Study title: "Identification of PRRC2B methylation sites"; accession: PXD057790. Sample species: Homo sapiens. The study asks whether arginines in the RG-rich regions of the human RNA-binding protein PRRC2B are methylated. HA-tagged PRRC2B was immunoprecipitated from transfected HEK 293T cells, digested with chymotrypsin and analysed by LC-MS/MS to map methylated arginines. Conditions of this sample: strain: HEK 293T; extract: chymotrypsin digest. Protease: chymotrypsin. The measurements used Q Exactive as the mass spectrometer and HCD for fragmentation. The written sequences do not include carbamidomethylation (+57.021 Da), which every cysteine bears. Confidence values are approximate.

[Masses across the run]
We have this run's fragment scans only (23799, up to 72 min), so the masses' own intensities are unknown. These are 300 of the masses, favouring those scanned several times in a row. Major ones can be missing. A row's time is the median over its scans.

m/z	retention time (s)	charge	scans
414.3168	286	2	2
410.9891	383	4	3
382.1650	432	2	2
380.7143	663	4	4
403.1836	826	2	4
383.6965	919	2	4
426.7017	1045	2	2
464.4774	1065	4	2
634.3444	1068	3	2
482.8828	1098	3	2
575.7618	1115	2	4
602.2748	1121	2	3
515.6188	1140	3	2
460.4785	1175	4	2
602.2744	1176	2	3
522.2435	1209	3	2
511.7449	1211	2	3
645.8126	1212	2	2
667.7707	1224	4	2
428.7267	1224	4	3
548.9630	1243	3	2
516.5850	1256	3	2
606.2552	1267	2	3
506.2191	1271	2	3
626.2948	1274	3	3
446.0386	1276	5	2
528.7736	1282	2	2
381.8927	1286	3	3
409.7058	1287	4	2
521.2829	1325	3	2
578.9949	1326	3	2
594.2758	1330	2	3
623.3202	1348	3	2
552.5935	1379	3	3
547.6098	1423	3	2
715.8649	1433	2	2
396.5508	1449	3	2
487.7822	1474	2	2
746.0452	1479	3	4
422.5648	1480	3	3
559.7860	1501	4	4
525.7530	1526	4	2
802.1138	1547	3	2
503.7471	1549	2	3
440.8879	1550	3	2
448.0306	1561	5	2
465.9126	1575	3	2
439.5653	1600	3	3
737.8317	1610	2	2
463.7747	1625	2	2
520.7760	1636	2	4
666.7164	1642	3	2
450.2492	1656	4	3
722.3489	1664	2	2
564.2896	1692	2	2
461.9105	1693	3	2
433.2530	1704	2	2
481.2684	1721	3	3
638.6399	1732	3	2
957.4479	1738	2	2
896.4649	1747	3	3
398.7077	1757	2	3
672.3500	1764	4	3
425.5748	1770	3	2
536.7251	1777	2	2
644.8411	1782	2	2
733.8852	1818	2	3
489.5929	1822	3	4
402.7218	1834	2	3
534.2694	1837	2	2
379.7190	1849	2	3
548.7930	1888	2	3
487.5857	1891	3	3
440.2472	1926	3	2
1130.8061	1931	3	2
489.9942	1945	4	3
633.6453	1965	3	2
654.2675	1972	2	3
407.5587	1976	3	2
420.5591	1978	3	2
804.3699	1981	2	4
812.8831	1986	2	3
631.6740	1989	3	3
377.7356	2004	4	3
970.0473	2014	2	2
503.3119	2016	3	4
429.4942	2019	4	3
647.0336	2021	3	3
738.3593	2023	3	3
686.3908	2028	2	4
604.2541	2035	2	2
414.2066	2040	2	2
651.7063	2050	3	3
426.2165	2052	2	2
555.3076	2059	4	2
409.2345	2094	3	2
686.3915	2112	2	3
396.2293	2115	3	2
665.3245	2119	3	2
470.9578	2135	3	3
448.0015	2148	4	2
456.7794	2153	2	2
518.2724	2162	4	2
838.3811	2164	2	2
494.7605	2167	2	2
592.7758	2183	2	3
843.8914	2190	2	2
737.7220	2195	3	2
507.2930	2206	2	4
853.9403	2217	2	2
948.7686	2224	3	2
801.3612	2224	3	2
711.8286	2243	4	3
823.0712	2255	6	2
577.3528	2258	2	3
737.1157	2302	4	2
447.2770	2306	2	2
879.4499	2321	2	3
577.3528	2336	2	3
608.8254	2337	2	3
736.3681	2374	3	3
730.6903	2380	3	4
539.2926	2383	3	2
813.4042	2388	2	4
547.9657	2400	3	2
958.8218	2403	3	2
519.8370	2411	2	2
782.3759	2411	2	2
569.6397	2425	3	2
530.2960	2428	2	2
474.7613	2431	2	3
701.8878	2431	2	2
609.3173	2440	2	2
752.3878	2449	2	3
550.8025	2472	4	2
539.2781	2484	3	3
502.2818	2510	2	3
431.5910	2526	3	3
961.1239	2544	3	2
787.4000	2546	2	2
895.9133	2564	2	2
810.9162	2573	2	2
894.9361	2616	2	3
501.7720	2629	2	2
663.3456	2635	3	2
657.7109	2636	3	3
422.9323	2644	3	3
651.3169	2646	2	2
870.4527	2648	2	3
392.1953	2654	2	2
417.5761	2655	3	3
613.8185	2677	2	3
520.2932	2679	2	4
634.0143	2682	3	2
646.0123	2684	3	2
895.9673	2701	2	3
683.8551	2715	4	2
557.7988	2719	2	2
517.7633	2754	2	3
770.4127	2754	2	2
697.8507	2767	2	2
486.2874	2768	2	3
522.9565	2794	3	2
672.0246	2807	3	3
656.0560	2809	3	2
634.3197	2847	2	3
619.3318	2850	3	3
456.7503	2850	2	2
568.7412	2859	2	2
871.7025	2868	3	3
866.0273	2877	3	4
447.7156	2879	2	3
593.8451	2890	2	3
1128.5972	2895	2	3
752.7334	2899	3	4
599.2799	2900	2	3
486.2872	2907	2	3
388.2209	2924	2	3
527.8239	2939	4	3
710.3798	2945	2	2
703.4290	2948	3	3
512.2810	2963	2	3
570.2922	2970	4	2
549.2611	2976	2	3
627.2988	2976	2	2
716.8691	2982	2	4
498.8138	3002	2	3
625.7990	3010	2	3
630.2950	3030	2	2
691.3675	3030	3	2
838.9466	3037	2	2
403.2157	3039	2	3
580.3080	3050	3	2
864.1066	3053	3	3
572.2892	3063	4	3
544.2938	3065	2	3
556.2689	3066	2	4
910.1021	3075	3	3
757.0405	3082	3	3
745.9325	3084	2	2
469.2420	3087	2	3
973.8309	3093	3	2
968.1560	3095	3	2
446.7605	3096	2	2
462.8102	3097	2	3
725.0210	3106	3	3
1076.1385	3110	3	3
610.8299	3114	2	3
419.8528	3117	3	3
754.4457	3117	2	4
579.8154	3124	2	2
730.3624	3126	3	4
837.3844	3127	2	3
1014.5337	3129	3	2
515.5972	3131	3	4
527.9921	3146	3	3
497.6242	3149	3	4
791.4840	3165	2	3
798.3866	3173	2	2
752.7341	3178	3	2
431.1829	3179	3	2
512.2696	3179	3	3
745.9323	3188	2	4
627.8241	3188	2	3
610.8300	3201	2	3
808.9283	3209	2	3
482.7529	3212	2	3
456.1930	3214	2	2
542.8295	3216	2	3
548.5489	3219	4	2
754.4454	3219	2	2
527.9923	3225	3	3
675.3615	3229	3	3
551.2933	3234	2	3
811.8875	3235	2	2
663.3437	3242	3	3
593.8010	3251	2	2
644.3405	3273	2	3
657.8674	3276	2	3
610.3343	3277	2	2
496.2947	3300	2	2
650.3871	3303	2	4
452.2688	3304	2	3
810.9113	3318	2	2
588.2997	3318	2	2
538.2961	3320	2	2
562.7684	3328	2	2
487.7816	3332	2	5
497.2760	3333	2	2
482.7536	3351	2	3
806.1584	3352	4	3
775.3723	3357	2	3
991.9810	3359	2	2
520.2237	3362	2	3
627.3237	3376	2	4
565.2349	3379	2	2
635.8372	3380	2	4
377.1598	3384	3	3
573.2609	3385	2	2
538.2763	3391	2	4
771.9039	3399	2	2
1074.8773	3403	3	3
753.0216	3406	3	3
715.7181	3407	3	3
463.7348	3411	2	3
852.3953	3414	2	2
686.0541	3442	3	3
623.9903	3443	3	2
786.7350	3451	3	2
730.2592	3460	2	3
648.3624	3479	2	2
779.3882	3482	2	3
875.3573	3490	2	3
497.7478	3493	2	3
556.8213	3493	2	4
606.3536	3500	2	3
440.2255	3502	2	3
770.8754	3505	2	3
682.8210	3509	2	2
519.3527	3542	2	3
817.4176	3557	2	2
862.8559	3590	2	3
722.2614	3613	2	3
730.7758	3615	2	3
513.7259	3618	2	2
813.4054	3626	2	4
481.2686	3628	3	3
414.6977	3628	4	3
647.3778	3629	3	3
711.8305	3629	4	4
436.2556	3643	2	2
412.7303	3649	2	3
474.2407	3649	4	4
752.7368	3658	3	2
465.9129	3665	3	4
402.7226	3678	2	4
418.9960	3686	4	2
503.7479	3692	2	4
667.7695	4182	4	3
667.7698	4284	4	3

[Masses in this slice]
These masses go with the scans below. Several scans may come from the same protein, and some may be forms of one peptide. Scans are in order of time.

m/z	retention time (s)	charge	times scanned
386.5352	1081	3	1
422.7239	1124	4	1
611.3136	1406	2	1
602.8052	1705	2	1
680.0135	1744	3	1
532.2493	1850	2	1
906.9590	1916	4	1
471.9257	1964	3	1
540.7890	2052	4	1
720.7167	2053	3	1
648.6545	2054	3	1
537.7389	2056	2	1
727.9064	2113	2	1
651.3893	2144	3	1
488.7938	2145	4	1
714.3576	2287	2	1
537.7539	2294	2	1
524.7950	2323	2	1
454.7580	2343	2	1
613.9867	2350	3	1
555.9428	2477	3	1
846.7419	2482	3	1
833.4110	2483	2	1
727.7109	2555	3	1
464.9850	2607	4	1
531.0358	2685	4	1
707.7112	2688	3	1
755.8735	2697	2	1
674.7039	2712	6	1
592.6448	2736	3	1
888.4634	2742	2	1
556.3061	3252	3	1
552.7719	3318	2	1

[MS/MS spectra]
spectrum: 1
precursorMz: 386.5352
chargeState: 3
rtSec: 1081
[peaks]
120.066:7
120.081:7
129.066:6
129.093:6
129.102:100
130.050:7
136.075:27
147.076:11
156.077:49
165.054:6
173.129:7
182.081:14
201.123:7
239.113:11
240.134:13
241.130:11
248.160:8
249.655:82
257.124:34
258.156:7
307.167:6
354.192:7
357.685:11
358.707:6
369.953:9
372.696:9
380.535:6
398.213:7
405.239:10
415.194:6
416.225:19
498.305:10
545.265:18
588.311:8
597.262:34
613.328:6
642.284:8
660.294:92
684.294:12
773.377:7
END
Labelled peaks: 660.294 -> b6; 249.655 -> y4^2+; 156.077 -> y1; 257.124 -> y2; 416.225 -> b4; 545.265 -> b5; 239.113 -> y2-H2O; 241.130 -> b2-NH3; 498.305 -> y4; 642.284 -> b6-H2O; 258.156 -> b2; 398.213 -> b4-H2O; 773.377 -> b7; 129.066 -> y2^2+; 307.167 -> y5^2+; 380.535 -> p-H2O^3+; 613.328 -> y5
Best match: TRASEDLKTH
Match confidence: 0.99

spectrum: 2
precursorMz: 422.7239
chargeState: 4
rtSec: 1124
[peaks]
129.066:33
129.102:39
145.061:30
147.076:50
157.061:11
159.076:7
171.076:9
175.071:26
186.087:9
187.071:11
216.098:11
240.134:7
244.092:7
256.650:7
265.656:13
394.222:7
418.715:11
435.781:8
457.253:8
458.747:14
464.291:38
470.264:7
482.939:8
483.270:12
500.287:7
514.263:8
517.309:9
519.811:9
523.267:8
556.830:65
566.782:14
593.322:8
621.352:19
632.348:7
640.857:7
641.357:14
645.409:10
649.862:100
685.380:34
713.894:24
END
Labelled peaks: 649.862 -> y12^2+; 556.830 -> y10^2+; 147.076 -> a2; 464.291 -> y8^2+; 685.380 -> y13^2+; 129.066 -> internal GA; 145.061 -> internal SG; 175.071 -> b2; 713.894 -> y14^2+; 621.352 -> y11^2+; 216.098 -> internal SGA; 187.071 -> internal GE; 157.061 -> b2-H2O; 645.409 -> y5; 517.309 -> y4; 519.811 -> y9-NH3^2+; 186.087 -> internal GQ; 457.253 -> y13^3+; 435.781 -> y7^2+; 244.092 -> b3-H2O; 159.076 -> internal GE-CO; 640.857 -> y12-H2O^2+; 500.287 -> y4-NH3
Best match: SSSGAGEGQGPKKQTRL
Match confidence: 0.99

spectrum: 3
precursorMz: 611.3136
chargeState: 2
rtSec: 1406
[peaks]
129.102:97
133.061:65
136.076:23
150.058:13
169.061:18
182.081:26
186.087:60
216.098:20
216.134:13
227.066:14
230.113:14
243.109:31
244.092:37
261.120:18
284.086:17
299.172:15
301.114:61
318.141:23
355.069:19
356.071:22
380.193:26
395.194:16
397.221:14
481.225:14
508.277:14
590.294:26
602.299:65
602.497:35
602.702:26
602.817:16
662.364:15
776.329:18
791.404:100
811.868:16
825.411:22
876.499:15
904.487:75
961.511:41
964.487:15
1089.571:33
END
Labelled peaks: 791.404 -> b8; 904.487 -> b9; 133.061 -> y1; 301.114 -> y3-NH3; 186.087 -> internal GQ; 961.511 -> b10; 244.092 -> y2-NH3; 1089.571 -> b11; 243.109 -> y2-H2O; 380.193 -> b4-NH3; 318.141 -> y3; 825.411 -> y8; 261.120 -> y2; 395.194 -> internal PPAE; 662.364 -> b7; 299.172 -> internal IGQ; 876.499 -> a9; 508.277 -> internal PPAEI; 397.221 -> b4
Best match: KPGNPPAEIGQN
Match confidence: 0.99

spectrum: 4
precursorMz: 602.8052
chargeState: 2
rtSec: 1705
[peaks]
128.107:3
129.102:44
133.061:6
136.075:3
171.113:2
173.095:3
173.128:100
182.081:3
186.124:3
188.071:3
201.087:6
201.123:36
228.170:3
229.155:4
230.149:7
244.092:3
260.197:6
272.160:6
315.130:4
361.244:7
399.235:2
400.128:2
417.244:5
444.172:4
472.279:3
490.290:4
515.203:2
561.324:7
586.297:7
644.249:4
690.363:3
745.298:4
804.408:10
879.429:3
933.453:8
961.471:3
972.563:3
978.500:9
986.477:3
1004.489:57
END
Labelled peaks: 173.128 -> a2; 1004.489 -> y9; 201.123 -> b2; 804.408 -> y7; 933.453 -> y8; 361.244 -> y3; 561.324 -> y5; 230.149 -> internal TK; 201.087 -> internal AE; 260.197 -> y2; 272.160 -> b3; 315.130 -> internal AEN; 444.172 -> internal AENE; 490.290 -> y4; 690.363 -> y6; 472.279 -> y4-H2O; 986.477 -> y9-H2O; 244.092 -> internal EN; 171.113 -> internal VA
Best match: TVAENEAETKL
Match confidence: 0.99

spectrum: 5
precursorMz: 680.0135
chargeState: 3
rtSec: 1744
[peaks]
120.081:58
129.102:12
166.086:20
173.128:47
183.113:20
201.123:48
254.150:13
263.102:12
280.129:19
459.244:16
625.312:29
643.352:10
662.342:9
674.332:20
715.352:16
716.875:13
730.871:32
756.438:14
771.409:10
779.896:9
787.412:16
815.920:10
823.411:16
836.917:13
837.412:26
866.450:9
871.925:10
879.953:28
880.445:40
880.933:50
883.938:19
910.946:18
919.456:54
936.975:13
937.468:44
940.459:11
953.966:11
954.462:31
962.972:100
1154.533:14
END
Labelled peaks: 962.972 -> y19^2+; 120.081 -> imm F; 919.456 -> y18^2+; 201.123 -> b2; 173.128 -> a2; 730.871 -> b15^2+; 954.462 -> y19-NH3^2+; 879.953 -> b18^2+; 674.332 -> p-NH3^3+; 166.086 -> y1; 183.113 -> b2-H2O; 883.938 -> y17^2+; 280.129 -> y2; 910.946 -> y18-NH3^2+; 787.412 -> b16^2+; 715.352 -> y6; 756.438 -> b8; 1154.533 -> y11; 936.975 -> b19^2+; 254.150 -> b3-H2O; 263.102 -> y2-NH3; 953.966 -> y19-H2O^2+; 815.920 -> b17^2+; 643.352 -> b7; 662.342 -> b14^2+
Best match: ISASGRAIQGGTSHHLGQNF
Match confidence: 0.99

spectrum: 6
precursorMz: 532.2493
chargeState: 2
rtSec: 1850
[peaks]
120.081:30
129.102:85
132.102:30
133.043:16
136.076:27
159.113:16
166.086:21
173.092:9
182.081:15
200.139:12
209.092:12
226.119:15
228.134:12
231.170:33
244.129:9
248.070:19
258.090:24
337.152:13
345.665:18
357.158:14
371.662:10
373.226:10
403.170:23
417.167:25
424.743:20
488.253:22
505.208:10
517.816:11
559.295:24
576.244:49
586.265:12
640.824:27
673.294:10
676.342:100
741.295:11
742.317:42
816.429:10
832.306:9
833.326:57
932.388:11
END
Labelled peaks: 833.326 -> b7; 576.244 -> b5; 231.170 -> y2; 132.102 -> y1; 417.167 -> b7^2+; 559.295 -> y5; 488.253 -> y4; 248.070 -> b2; 133.043 -> imm C(cam); 357.158 -> internal PCV; 337.152 -> b6^2+; 932.388 -> b8; 673.294 -> b6; 505.208 -> b4; 816.429 -> y7
Best match: SCKEAPCVL
Match confidence: 0.99

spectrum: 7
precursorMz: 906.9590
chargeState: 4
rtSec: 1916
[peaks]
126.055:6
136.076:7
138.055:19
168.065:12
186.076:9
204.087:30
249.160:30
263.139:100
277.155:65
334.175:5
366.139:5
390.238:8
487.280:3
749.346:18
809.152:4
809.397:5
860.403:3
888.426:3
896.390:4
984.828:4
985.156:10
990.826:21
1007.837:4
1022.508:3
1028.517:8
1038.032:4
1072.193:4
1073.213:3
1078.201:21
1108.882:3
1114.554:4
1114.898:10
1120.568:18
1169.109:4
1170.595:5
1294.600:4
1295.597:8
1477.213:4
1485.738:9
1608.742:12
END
Labelled peaks: 263.139 -> y2; 277.155 -> b2; 249.160 -> a2; 1078.201 -> y30^3+; 1120.568 -> y21^2+; 390.238 -> b3; 136.076 -> imm Y; 334.175 -> y3; 1169.109 -> y22^2+
Best match: IYIPDGHTKEMPTSGSKEKTKVEATKNETSAPF via the M+3 peak
Match confidence: 0.55
Not ruled out: other 0.45

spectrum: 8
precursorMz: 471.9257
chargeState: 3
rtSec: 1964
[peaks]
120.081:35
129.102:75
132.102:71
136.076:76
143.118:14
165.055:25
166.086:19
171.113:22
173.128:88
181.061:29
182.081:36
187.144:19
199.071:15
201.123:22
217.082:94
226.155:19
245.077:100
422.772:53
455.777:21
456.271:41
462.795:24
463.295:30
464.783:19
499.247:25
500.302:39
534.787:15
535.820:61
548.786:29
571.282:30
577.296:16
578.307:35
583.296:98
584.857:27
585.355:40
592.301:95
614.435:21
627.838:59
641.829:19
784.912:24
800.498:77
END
Labelled peaks: 245.077 -> b2; 217.082 -> a2; 800.498 -> y7; 132.102 -> y1; 535.820 -> y10^2+; 456.271 -> y8-NH3^2+; 585.355 -> y11^2+; 500.302 -> y9^2+; 614.435 -> y5; 455.777 -> y8-H2O^2+; 464.783 -> y8^2+
Best match: DEVAAQGEVVRKL
Match confidence: 0.99

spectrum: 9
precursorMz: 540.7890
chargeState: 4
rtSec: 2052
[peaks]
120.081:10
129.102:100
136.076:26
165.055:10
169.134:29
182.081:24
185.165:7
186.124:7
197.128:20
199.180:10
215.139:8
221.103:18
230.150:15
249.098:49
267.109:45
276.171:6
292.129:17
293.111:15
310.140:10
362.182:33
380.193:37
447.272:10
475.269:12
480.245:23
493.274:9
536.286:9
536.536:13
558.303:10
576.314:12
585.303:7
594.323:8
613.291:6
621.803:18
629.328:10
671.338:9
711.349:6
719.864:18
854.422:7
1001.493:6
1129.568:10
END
Labelled peaks: 249.098 -> b2-H2O; 267.109 -> b2; 380.193 -> b3; 362.182 -> b3-H2O; 169.134 -> internal PV-CO; 136.076 -> imm Y; 182.081 -> y1; 480.245 -> y12^3+; 197.128 -> internal PV; 621.803 -> y10^2+; 719.864 -> y12^2+; 292.129 -> y2-H2O; 230.150 -> internal TK; 293.111 -> y2-NH3; 536.536 -> p-NH3^4+; 576.314 -> b5-H2O; 475.269 -> b4-H2O; 310.140 -> y2; 120.081 -> imm F; 536.286 -> p-H2O^4+; 493.274 -> b4; 671.338 -> y11^2+; 594.323 -> b5; 215.139 -> internal IT; 585.303 -> y4; 186.124 -> internal GK; 276.171 -> internal FK; 613.291 -> y10-NH3^2+; 711.349 -> y12-NH3^2+
Best match: EHLITKPVLGKDEDFKQY
Match confidence: 0.99

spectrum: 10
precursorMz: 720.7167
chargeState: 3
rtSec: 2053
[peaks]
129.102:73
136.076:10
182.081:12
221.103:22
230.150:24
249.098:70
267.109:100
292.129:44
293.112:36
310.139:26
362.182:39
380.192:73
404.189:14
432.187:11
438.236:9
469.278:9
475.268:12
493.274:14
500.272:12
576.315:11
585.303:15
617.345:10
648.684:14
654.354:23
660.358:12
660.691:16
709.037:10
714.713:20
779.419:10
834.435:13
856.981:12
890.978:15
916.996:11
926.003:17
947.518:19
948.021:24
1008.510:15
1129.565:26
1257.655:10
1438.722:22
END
The same neutral mass as scan 9, in a different charge state and at about the same time. Shared peaks include scan 9's b2, b3, b4, y1, y2 and y4.
Labelled peaks: 267.109 -> b2; 380.192 -> b3; 249.098 -> b2-H2O; 292.129 -> y2-H2O; 362.182 -> b3-H2O; 293.112 -> y2-NH3; 310.139 -> y2; 948.021 -> y16^2+ M+1; 230.150 -> internal TK; 1438.722 -> y12; 714.713 -> p-H2O^3+; 947.518 -> y16^2+; 926.003 -> b16^2+; 890.978 -> y15^2+; 585.303 -> y4; 493.274 -> b4; 834.435 -> y14^2+; 475.268 -> b4-H2O; 182.081 -> y1; 916.996 -> b16-H2O^2+; 576.315 -> b5-H2O; 779.419 -> b14-H2O^2+; 136.076 -> imm Y; 438.236 -> y3
Best match: EHLITKPVLGKDEDFKQY
Match confidence: 0.90

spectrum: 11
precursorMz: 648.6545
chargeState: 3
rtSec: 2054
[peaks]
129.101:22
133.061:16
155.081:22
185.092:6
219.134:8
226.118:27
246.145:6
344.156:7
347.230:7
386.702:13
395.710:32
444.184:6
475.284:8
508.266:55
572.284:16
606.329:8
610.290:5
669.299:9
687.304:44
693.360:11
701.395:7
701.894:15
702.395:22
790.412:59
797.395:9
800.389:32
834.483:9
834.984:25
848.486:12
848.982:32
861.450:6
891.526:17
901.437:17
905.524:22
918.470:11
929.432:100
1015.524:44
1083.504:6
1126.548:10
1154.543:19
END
Labelled peaks: 929.432 -> b8; 790.412 -> y8; 508.266 -> y11^2+; 1015.524 -> y11; 687.304 -> b6; 395.710 -> y8^2+; 800.389 -> b7; 226.118 -> internal PGA; 155.081 -> b2-H2O; 1154.543 -> b11; 901.437 -> y10-NH3; 572.284 -> b5; 386.702 -> y8-H2O^2+; 693.360 -> y7; 918.470 -> y10; 1126.548 -> y12-H2O; 669.299 -> b6-H2O; 219.134 -> y2; 475.284 -> y5; 606.329 -> y6; 344.156 -> b6^2+; 347.230 -> y3; 861.450 -> y9; 1083.504 -> b10; 185.092 -> internal PS
Best match: TARDQDLEPGAPSMGAKSL
Match confidence: 0.99

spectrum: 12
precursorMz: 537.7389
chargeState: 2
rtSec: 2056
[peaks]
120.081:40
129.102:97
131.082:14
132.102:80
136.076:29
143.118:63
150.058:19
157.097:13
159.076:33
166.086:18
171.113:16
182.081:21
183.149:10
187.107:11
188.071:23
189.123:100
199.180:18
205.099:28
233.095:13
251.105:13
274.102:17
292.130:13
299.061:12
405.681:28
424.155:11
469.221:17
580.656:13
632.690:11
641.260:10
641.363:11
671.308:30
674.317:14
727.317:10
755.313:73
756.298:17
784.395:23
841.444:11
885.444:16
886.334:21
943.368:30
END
Labelled peaks: 189.123 -> y2; 132.102 -> y1; 755.313 -> b7; 943.368 -> b9; 205.099 -> a2; 469.221 -> b4; 171.113 -> y2-H2O; 233.095 -> b2; 424.155 -> internal HGDN; 727.317 -> a7
Best match: TMVHGDNMGL
Match confidence: 0.99

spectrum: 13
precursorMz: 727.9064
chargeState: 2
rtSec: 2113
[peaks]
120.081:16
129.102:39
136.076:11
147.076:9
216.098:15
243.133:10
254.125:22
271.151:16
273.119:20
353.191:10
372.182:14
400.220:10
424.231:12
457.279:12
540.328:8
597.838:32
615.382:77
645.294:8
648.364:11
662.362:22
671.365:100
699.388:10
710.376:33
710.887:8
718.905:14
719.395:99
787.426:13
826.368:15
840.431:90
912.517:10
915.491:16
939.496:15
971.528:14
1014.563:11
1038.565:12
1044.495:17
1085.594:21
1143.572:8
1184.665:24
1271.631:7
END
Labelled peaks: 719.395 -> p-NH3^2+; 840.431 -> b8; 615.382 -> y5; 597.838 -> b11^2+; 1184.665 -> y11; 254.125 -> b2-NH3; 662.362 -> b12^2+; 1085.594 -> y10; 271.151 -> b2; 915.491 -> y8; 939.496 -> b9; 718.905 -> p-H2O^2+; 787.426 -> y7; 1038.565 -> b10; 424.231 -> b4-NH3; 1014.563 -> y9; 243.133 -> y2-H2O; 400.220 -> y3-NH3; 353.191 -> b3-NH3; 540.328 -> b5
Best match: NRVAVQGDVVREL
Match confidence: 0.99

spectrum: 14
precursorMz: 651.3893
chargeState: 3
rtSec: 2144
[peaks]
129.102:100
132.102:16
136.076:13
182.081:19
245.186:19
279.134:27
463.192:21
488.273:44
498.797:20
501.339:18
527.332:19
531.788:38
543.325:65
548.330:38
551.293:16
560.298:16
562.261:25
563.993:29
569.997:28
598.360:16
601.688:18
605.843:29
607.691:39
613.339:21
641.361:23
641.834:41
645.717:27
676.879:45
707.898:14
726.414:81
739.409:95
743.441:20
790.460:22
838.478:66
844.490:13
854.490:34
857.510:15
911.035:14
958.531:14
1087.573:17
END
Labelled peaks: 726.414 -> b14^2+; 676.879 -> b13^2+; 548.330 -> b10^2+; 854.490 -> b16^2+; 605.843 -> b11^2+; 645.717 -> p-NH3^3+; 641.361 -> b12^2+; 790.460 -> b15^2+; 498.797 -> b9^2+; 245.186 -> y2; 501.339 -> y4; 132.102 -> y1; 857.510 -> y8; 911.035 -> b17^2+
Best match: KAKKAPKEDVDAAVKQLL
Match confidence: 0.99

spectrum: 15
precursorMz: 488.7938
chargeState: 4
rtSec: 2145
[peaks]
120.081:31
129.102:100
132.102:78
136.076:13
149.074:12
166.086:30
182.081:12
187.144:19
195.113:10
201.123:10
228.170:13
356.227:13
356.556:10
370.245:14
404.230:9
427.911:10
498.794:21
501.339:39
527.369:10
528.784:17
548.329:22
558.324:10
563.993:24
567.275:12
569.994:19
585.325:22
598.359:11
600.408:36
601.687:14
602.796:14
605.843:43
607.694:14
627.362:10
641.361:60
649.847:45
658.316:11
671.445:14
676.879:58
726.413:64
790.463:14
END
Same neutral mass as scan 14, at another charge and at about the same time. Shared peaks include scan 14's b10^2+, b11^2+, b12^2+, b13^2+, b14^2+, b15^2+, y1 and y4.
Labelled peaks: 132.102 -> y1; 726.413 -> b14^2+; 641.361 -> b12^2+; 676.879 -> b13^2+; 605.843 -> b11^2+; 501.339 -> y4; 600.408 -> y5; 548.329 -> b10^2+; 498.794 -> b9^2+; 569.994 -> b16^3+; 607.694 -> b17^3+; 671.445 -> y6; 370.245 -> internal KQL; 790.463 -> b15^2+; 228.170 -> internal VK; 356.227 -> internal VKQ; 527.369 -> b5; 427.911 -> b12^3+; 404.230 -> b11^3+
Best match: KAKKAPKEDVDAAVKQLL
Match confidence: 0.99

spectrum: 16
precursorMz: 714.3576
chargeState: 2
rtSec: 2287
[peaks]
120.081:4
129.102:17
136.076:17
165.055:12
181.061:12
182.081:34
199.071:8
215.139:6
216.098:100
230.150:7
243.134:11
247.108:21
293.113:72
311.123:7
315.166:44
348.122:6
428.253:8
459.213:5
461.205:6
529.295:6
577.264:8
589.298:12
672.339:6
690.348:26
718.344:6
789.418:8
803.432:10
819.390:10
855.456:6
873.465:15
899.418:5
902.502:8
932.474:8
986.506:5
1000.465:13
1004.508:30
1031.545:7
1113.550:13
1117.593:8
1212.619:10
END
Labelled peaks: 216.098 -> b2; 293.113 -> y2-H2O; 315.166 -> b3; 182.081 -> y1; 1004.508 -> b9; 136.076 -> imm Y; 873.465 -> b8; 1113.550 -> y9; 1000.465 -> y8; 243.134 -> internal IE; 1212.619 -> y10; 199.071 -> b2-NH3; 428.253 -> b4; 1117.593 -> b10; 311.123 -> y2; 230.150 -> internal TK; 215.139 -> internal IT; 461.205 -> internal SEMI; 529.295 -> b5; 855.456 -> b8-H2O; 348.122 -> internal SEM; 986.506 -> b9-H2O; 899.418 -> y7
Best match: SQVITKSEMIEY
Match confidence: 0.99

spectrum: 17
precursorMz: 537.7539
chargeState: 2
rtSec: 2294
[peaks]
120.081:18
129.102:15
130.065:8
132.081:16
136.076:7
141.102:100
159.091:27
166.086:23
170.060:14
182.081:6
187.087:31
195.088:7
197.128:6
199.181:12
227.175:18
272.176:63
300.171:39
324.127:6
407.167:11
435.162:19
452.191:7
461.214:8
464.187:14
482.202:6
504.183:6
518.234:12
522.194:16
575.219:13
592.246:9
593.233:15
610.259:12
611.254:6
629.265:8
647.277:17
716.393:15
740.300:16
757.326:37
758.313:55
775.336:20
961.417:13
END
Labelled peaks: 272.176 -> a2; 758.313 -> y7-NH3; 300.171 -> b2; 757.326 -> y7-H2O; 159.091 -> imm W; 166.086 -> y1; 775.336 -> y7; 120.081 -> imm F; 647.277 -> y6; 961.417 -> y8; 518.234 -> y5; 629.265 -> y6-H2O; 461.214 -> y4; 195.088 -> internal GH; 452.191 -> internal QEGH; 324.127 -> internal EGH
Best match: LWQEGHSAF
Match confidence: 0.99

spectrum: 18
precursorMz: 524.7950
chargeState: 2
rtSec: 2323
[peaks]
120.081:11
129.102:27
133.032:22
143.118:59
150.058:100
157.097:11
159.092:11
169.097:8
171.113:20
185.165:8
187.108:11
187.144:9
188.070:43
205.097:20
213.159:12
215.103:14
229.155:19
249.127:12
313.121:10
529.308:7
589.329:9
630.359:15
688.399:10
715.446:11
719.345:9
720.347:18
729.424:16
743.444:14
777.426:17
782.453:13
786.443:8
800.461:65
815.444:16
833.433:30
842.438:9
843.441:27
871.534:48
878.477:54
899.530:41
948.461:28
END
Labelled peaks: 150.058 -> y1; 800.461 -> b8; 143.118 -> a2; 878.477 -> y8; 871.534 -> a9; 899.530 -> b9; 129.102 -> internal GV-CO; 171.113 -> b2; 777.426 -> y7; 630.359 -> b6; 743.444 -> b7; 782.453 -> b8-H2O; 249.127 -> y2; 715.446 -> a7; 157.097 -> internal GV; 529.308 -> b5
Best match: GLTTRTIGVM
Match confidence: 0.99

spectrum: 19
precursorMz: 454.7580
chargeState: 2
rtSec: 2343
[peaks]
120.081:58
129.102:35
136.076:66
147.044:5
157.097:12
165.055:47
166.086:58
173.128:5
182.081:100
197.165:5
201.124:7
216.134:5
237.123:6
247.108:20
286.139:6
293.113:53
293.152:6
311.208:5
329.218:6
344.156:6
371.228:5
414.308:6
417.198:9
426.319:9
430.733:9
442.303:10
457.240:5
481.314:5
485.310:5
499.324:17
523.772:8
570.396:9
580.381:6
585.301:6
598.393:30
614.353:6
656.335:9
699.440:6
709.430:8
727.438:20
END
Labelled peaks: 182.081 -> y1; 136.076 -> imm Y; 293.113 -> y2-H2O; 129.102 -> internal GV-CO; 598.393 -> b6; 727.438 -> b7; 499.324 -> b5; 157.097 -> internal GV; 442.303 -> b4; 570.396 -> a6; 709.430 -> b7-H2O; 201.124 -> internal SL; 286.139 -> internal GVE; 699.440 -> a7; 414.308 -> a4; 329.218 -> b3; 580.381 -> b6-H2O; 311.208 -> b3-H2O; 173.128 -> internal SL-CO; 216.134 -> b2; 481.314 -> b5-H2O; 371.228 -> internal SLIG
Best match: KSLIGVEY
Match confidence: 0.98

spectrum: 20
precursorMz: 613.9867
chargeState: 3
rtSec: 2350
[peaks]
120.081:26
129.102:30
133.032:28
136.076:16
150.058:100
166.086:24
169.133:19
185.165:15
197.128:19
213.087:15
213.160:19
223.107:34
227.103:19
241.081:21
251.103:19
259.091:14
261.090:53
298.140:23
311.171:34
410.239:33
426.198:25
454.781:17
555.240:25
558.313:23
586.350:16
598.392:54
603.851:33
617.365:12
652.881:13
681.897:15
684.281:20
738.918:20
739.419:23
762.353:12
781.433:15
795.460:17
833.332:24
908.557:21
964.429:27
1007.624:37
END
Labelled peaks: 150.058 -> y1; 598.392 -> b5; 261.090 -> y2-H2O; 1007.624 -> b9; 311.171 -> internal PVN; 410.239 -> internal PVNV; 129.102 -> b2^2+; 555.240 -> internal PEAQE; 426.198 -> internal PEAQ; 833.332 -> y7; 298.140 -> internal PEA; 908.557 -> b8; 684.281 -> internal PEAQEE; 454.781 -> b8^2+; 781.433 -> b14^2+; 652.881 -> b12^2+; 617.365 -> b11^2+
Best match: KKEVIPVNVPEAQEEM
Match confidence: 0.99

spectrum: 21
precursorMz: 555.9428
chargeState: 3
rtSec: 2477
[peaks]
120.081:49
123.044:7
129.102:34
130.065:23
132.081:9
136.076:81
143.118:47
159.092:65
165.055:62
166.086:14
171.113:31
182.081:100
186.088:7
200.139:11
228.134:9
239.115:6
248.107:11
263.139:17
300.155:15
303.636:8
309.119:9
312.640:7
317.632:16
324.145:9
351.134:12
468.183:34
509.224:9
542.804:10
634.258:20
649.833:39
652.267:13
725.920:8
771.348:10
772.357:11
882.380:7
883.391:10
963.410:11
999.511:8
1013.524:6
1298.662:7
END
Labelled peaks: 182.081 -> y1; 136.076 -> imm Y; 159.092 -> imm W; 143.118 -> a2; 649.833 -> b12^2+; 171.113 -> b2; 300.155 -> b3; 200.139 -> internal AK; 228.134 -> internal NL; 999.511 -> b9; 1298.662 -> b12
Best match: GLEAKKEENLADWY
Match confidence: 0.90

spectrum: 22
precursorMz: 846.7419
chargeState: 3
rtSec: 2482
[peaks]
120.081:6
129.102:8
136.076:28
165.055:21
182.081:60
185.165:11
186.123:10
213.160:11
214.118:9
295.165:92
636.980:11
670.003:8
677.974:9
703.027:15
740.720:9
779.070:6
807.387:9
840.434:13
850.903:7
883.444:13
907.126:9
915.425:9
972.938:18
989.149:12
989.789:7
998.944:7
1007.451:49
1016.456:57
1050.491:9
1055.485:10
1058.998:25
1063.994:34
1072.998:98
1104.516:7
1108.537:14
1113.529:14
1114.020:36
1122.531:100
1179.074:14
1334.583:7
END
Labelled peaks: 1122.531 -> b20^2+; 1072.998 -> b19^2+; 295.165 -> y2; 182.081 -> y1; 1016.456 -> b18^2+; 1007.451 -> b18-H2O^2+; 1114.020 -> b20-NH3^2+; 1063.994 -> b19-H2O^2+; 136.076 -> imm Y; 972.938 -> b17^2+; 1113.529 -> b20-H2O^2+; 1179.074 -> b21^2+; 185.165 -> internal LV-CO; 213.160 -> internal LV; 915.425 -> b16^2+; 807.387 -> b14^2+; 850.903 -> b15^2+
Best match: KERPTPSLNNNCTTSEDSLVLY
Match confidence: 0.90

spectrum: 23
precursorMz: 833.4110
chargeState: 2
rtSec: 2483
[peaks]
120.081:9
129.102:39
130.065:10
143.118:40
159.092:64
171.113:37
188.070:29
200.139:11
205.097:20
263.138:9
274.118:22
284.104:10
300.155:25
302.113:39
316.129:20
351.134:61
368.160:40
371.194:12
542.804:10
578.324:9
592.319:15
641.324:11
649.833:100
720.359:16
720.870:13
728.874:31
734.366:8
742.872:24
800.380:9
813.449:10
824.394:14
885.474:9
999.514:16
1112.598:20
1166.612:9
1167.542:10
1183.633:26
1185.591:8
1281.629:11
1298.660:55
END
The same neutral mass as scan 21, in a different charge state and at about the same time. The peaks in common include scan 21's b2, b3, b9, b12 and b12^2+.
Labelled peaks: 649.833 -> b12^2+; 159.092 -> imm W; 1298.660 -> b12; 368.160 -> y2; 143.118 -> a2; 302.113 -> internal DW; 171.113 -> b2; 1183.633 -> b11; 300.155 -> b3; 742.872 -> b13^2+; 274.118 -> internal DW-CO; 1112.598 -> b10; 999.514 -> b9; 592.319 -> b11^2+; 371.194 -> b4; 200.139 -> internal AK; 641.324 -> b12-NH3^2+; 1281.629 -> b12-NH3; 1167.542 -> y9; 885.474 -> b8; 1166.612 -> b11-NH3; 734.366 -> b13-NH3^2+
Best match: GLEAKKEENLADWY
Match confidence: 0.99

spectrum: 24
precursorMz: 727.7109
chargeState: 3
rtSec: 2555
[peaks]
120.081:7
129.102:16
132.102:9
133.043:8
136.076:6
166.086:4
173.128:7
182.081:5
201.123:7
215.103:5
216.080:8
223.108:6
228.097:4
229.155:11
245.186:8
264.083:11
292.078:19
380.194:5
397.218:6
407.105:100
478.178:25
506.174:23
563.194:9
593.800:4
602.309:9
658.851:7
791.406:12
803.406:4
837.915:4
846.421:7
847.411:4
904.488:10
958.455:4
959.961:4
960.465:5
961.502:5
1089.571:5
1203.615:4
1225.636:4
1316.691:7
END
Against scan 3, this peptide measures about 959.50 Da heavier. Recurring here: scan 3's b4, b8, b9, b10 and b11.
Labelled peaks: 791.406 -> b8; 904.488 -> b9; 132.102 -> y1; 602.309 -> b12^2+; 245.186 -> y2; 846.421 -> b17^2+; 1316.691 -> b13; 658.851 -> b13^2+; 397.218 -> b4; 1089.571 -> b11; 380.194 -> b4-NH3; 960.465 -> b20-NH3^2+; 961.502 -> b10; 1203.615 -> b12; 847.411 -> y9-H2O; 837.915 -> b17-NH3^2+; 959.961 -> b20-H2O^2+; 593.800 -> b12-NH3^2+
Best match: KPGNPPAEIGQNISSNSSASIL
Match confidence: 0.90

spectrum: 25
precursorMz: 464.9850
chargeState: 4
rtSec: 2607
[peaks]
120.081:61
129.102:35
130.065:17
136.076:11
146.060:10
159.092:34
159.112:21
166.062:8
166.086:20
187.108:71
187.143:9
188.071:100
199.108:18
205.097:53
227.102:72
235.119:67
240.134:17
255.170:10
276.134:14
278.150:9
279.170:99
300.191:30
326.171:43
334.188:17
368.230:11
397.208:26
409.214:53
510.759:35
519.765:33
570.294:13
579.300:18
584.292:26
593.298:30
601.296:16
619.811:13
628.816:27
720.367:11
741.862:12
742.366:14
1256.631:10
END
Labelled peaks: 120.081 -> imm F; 205.097 -> y1; 326.171 -> internal PEV; 510.759 -> b9-H2O^2+; 159.092 -> imm W; 519.765 -> b9^2+; 593.298 -> b10^2+; 628.816 -> b11^2+; 584.292 -> b10-H2O^2+; 397.208 -> internal APEV; 240.134 -> b2-H2O; 601.296 -> y5; 276.134 -> y2; 742.366 -> b13^2+ M+1; 619.811 -> b11-H2O^2+; 741.862 -> b13^2+; 1256.631 -> b11
Best match: EKEKTHVADFAPEVAW
Match confidence: 0.90

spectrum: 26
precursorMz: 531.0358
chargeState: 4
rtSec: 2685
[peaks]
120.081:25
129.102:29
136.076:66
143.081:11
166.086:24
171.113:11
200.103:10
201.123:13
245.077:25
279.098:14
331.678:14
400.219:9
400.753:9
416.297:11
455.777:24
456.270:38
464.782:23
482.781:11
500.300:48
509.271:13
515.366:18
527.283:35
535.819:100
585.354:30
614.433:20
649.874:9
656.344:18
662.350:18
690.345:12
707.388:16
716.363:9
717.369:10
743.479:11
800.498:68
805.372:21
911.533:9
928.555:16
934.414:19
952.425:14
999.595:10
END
Relative to scan 8, this peptide measures about 707.36 Da heavier. Recurring here: that scan's y5, y7, y8^2+, y9^2+, y10^2+ and y11^2+. Moved by the same mass: that scan's b2 to 952.425 (b8 here).
Labelled peaks: 535.819 -> y10^2+; 800.498 -> y7; 136.076 -> imm Y; 500.300 -> y9^2+; 456.270 -> y8-NH3^2+; 527.283 -> b5-H2O; 585.354 -> y11^2+; 245.077 -> internal DE; 455.777 -> y8-H2O^2+; 464.782 -> y8^2+; 805.372 -> b7-H2O; 614.433 -> y5; 934.414 -> b8-H2O; 515.366 -> y4; 928.555 -> y8; 707.388 -> y13^2+; 952.425 -> b8; 279.098 -> internal YD; 201.123 -> internal SL; 690.345 -> b6-H2O; 143.081 -> internal AA; 416.297 -> y3; 743.479 -> y6; 171.113 -> internal VA; 999.595 -> y9; 200.103 -> internal AQ; 400.753 -> y7^2+; 649.874 -> y12^2+; 911.533 -> y8-NH3
Best match: ESKSLYDEVAAQGEVVRKL
Match confidence: 0.99

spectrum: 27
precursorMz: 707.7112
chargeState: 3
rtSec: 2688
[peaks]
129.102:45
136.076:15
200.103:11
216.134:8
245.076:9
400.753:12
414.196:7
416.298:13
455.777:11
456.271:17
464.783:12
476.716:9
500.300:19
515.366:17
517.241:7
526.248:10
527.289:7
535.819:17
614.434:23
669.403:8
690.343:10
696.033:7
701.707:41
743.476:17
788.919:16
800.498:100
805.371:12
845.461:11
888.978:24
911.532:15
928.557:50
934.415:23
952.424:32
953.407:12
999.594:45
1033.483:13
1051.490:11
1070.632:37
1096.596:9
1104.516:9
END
Same neutral mass as scan 26, at another charge and at about the same time. The peaks in common include that scan's y6, y7, y7^2+, y8, y8^2+, y9, y9^2+ and y10^2+.
Labelled peaks: 800.498 -> y7; 928.557 -> y8; 999.594 -> y9; 701.707 -> p-H2O^3+; 1070.632 -> y10; 952.424 -> b8; 888.978 -> y16^2+; 934.415 -> b8-H2O; 614.434 -> y5; 500.300 -> y9^2+; 743.476 -> y6; 515.366 -> y4; 456.271 -> y8-NH3^2+; 535.819 -> y10^2+; 788.919 -> y14^2+; 911.532 -> y8-NH3; 136.076 -> imm Y; 1033.483 -> b9-H2O; 416.298 -> y3; 464.783 -> y8^2+; 400.753 -> y7^2+; 805.371 -> b7-H2O; 1051.490 -> b9; 455.777 -> y8-H2O^2+; 845.461 -> y15^2+; 200.103 -> internal AQ; 526.248 -> b9^2+; 690.343 -> b6-H2O; 245.076 -> internal DE; 476.716 -> b8^2+; 1104.516 -> b10-H2O; 216.134 -> internal SK; 414.196 -> b4-H2O; 517.241 -> b9-H2O^2+
Best match: ESKSLYDEVAAQGEVVRKL
Match confidence: 0.99

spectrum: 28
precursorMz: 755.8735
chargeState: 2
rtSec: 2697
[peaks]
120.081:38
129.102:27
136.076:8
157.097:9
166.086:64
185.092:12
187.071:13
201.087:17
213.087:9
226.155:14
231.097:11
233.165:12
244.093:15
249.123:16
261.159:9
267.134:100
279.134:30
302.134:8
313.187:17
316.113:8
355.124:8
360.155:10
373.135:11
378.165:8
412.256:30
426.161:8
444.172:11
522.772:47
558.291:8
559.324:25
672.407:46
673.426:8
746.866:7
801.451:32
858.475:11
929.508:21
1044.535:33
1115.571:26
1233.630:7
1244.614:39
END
Labelled peaks: 267.134 -> y2; 166.086 -> y1; 522.772 -> b10^2+; 672.407 -> b6; 1244.614 -> b12; 120.081 -> imm F; 1044.535 -> b10; 801.451 -> b7; 412.256 -> b4; 1115.571 -> b11; 559.324 -> b5; 929.508 -> b9; 313.187 -> b3; 201.087 -> internal AE; 249.123 -> y2-H2O; 244.093 -> internal GAD; 226.155 -> internal PK; 187.071 -> internal EG; 185.092 -> b2; 233.165 -> internal FI-CO; 231.097 -> internal ET; 373.135 -> internal EGAD; 858.475 -> b8; 261.159 -> internal FI; 157.097 -> a2; 213.087 -> internal ET-H2O; 316.113 -> internal DAE; 558.291 -> b11^2+; 378.165 -> y3-H2O; 302.134 -> internal AET; 746.866 -> p-H2O^2+
Best match: SPKVFIEGADAETF
Match confidence: 0.99

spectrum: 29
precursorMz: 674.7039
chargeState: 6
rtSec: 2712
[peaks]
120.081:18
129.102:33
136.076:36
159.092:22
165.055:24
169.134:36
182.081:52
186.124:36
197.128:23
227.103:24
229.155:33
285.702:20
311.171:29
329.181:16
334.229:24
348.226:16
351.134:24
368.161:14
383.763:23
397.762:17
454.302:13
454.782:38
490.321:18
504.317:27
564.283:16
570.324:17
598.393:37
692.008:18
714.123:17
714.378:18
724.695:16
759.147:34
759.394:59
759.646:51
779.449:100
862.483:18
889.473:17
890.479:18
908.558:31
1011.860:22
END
Labelled peaks: 182.081 -> y1; 454.782 -> b8^2+; 598.393 -> b5; 136.076 -> imm Y; 129.102 -> b2^2+; 908.558 -> b8; 311.171 -> internal PVN; 504.317 -> b9^2+; 159.092 -> imm W; 1011.860 -> y26^3+; 862.483 -> y7; 397.762 -> b7^2+; 564.283 -> y4; 348.226 -> b6^2+; 368.161 -> y2
Best match: KKEVIPVNVPEAQEEMKEVAKHPKNPEVGLKPVWY via the M+3 peak
Match confidence: 0.90

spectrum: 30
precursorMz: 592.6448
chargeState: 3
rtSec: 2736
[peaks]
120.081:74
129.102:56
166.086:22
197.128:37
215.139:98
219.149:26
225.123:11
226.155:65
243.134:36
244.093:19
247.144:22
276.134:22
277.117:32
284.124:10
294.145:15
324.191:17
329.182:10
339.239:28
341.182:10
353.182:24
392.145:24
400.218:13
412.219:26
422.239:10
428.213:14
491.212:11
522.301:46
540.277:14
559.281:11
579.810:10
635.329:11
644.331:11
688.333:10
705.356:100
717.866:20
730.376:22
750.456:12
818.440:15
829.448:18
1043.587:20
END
Labelled peaks: 705.356 -> y6; 215.139 -> a2; 120.081 -> imm F; 226.155 -> internal PK; 522.301 -> y9^2+; 243.134 -> b2; 277.117 -> y2-NH3; 339.239 -> internal PKI; 412.219 -> internal PGEK; 219.149 -> internal VF-CO; 392.145 -> internal FED; 353.182 -> y6^2+; 247.144 -> internal VF; 276.134 -> y2-H2O; 166.086 -> y1; 717.866 -> y12^2+; 1043.587 -> y9; 324.191 -> b3-H2O; 294.145 -> y2; 818.440 -> y7; 540.277 -> internal PGEKQ; 635.329 -> y11-H2O^2+; 491.212 -> internal VFED; 225.123 -> b2-H2O; 644.331 -> y11^2+; 579.810 -> y10^2+; 284.124 -> internal PGE; 422.239 -> y3; 688.333 -> y6-NH3; 341.182 -> internal DPK
Best match: EIVFEDPKIPGEKQF
Match confidence: 0.99

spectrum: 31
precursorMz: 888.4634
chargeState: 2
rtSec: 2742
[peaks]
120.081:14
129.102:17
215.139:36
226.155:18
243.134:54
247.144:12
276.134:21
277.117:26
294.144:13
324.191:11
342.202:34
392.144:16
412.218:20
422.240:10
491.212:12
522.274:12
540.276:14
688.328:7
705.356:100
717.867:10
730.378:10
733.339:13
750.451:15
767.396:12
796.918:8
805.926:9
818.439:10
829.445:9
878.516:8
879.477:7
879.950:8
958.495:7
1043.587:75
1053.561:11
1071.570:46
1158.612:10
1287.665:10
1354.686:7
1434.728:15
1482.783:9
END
The same neutral mass as scan 30, at another charge and at about the same time. Shared peaks include scan 30's b2, y2, y3, y6, y7, y9 and y12^2+.
Labelled peaks: 705.356 -> y6; 1043.587 -> y9; 243.134 -> b2; 1071.570 -> b9; 215.139 -> a2; 342.202 -> b3; 277.117 -> y2-NH3; 276.134 -> y2-H2O; 412.218 -> internal PGEK; 226.155 -> internal PK; 392.144 -> internal FED; 1434.728 -> y12; 120.081 -> imm F; 540.276 -> internal PGEKQ; 733.339 -> b6; 294.144 -> y2; 247.144 -> internal VF; 491.212 -> internal VFED; 767.396 -> y13^2+; 324.191 -> b3-H2O; 1053.561 -> b9-H2O; 717.867 -> y12^2+; 422.240 -> y3; 1287.665 -> y11; 818.439 -> y7; 1158.612 -> y10; 1482.783 -> b13; 805.926 -> b14^2+; 796.918 -> b14-H2O^2+; 879.950 -> p-NH3^2+; 688.328 -> y6-NH3; 1354.686 -> b12; 958.495 -> b8
Best match: EIVFEDPKIPGEKQF
Match confidence: 0.99

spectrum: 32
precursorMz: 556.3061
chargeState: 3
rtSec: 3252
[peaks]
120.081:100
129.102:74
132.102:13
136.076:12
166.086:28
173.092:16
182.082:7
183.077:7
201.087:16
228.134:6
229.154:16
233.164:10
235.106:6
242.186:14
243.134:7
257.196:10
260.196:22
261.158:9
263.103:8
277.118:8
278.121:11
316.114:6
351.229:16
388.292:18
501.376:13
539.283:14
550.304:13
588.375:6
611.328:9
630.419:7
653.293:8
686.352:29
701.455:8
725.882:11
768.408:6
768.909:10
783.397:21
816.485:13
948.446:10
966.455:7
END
Labelled peaks: 120.081 -> imm F; 686.352 -> b6-H2O; 260.196 -> y2; 388.292 -> y3; 201.087 -> b2; 351.229 -> y6^2+; 173.092 -> a2; 539.283 -> b5-H2O; 242.186 -> y2-H2O; 816.485 -> y7; 550.304 -> p-H2O^3+; 132.102 -> y1; 501.376 -> y4; 948.446 -> b8-H2O; 768.909 -> b13^2+ M+1; 257.196 -> internal KK; 263.103 -> internal DF; 701.455 -> y6; 183.077 -> b2-H2O; 966.455 -> b8; 243.134 -> internal EI; 630.419 -> y5; 768.408 -> b13^2+; 316.114 -> internal DAE; 235.106 -> internal DF-CO
Best match: EAIKDFFDAEIKKL
Match confidence: 0.99

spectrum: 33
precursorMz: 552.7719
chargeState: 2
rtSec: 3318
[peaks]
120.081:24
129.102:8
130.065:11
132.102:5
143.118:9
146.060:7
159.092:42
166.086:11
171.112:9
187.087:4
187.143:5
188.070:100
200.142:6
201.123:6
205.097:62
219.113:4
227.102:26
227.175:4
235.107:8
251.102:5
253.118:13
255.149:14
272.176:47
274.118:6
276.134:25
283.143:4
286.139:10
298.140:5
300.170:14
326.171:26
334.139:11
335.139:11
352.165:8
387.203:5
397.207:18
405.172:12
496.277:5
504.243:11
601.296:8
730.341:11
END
Against scan 25, this peptide measures about 752.38 Da lighter. Recurring here: that scan's y1 and y2. Shifted by that mass: scan 25's b11 to 504.243 (b5 here).
Labelled peaks: 205.097 -> y1; 159.092 -> imm W; 326.171 -> internal PEV; 276.134 -> y2; 120.081 -> imm F; 397.207 -> internal APEV; 334.139 -> internal ADF; 504.243 -> b5; 730.341 -> b7; 286.139 -> b3; 143.118 -> a2; 171.112 -> b2; 601.296 -> b6; 298.140 -> internal APE; 187.087 -> y1-H2O
Best match: VADFAPEVAW
Match confidence: 0.99

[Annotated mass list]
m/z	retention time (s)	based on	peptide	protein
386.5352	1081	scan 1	TRASEDLKTH	EPRS1
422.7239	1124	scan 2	SSSGAGEGQGPKKQTRL	EPRS1
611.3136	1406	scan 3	KPGNPPAEIGQN	EPRS1
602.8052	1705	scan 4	TVAENEAETKL	EPRS1
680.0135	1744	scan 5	ISASGRAIQGGTSHHLGQNF	EPRS1
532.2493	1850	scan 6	SCKEAPCVL	EPRS1
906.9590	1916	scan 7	IYIPDGHTKEMPTSGSKEKTKVEATKNETSAPF via the M+3 peak (uncertain)	EPRS1, if the peptide is right
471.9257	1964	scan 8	DEVAAQGEVVRKL	EPRS1
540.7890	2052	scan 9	EHLITKPVLGKDEDFKQY	EPRS1
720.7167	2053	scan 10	EHLITKPVLGKDEDFKQY	EPRS1
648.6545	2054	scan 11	TARDQDLEPGAPSMGAKSL	EPRS1
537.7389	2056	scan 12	TMVHGDNMGL	EPRS1
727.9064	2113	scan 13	NRVAVQGDVVREL	EPRS1
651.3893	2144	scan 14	KAKKAPKEDVDAAVKQLL	EPRS1
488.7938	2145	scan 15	KAKKAPKEDVDAAVKQLL	EPRS1
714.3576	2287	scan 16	SQVITKSEMIEY	EPRS1
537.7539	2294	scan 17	LWQEGHSAF	EPRS1
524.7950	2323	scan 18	GLTTRTIGVM	EPRS1
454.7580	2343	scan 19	KSLIGVEY	EPRS1
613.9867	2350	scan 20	KKEVIPVNVPEAQEEM	EPRS1
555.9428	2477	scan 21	GLEAKKEENLADWY	EPRS1
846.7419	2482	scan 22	KERPTPSLNNNCTTSEDSLVLY	EPRS1
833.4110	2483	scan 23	GLEAKKEENLADWY	EPRS1
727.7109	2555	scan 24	KPGNPPAEIGQNISSNSSASIL	EPRS1
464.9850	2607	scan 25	EKEKTHVADFAPEVAW	EPRS1
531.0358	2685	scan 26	ESKSLYDEVAAQGEVVRKL	EPRS1
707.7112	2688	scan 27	ESKSLYDEVAAQGEVVRKL	EPRS1
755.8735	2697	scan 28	SPKVFIEGADAETF	EPRS1
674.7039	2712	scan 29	KKEVIPVNVPEAQEEMKEVAKHPKNPEVGLKPVWY via the M+3 peak	EPRS1
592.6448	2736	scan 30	EIVFEDPKIPGEKQF	EPRS1
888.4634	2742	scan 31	EIVFEDPKIPGEKQF	EPRS1
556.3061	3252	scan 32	EAIKDFFDAEIKKL	EPRS1
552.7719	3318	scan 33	VADFAPEVAW	EPRS1

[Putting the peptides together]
- Scans 1, 2, 3, 4, 5, 6, 8, 9, 10, 11, 12, 13, 14, 15, 16, 17, 18, 19, 20, 21, 22, 23, 24, 25, 26, 27, 28, 29, 30, 31, 32 and 33: 27 peptides of Bifunctional glutamate/proline--tRNA ligase (EPRS1, P07814). These scans cover residues 512-560, 627-644, 691-699, 733-785, 800-840, 943-950, 998-1040, 1058-1071, 1088-1103, 1168-1176, 1229-1248, 1253-1267, 1274-1293, 1391-1401, 1414-1423 and 1461-1479 of its 1512 residues. Scan 7 may belong here too.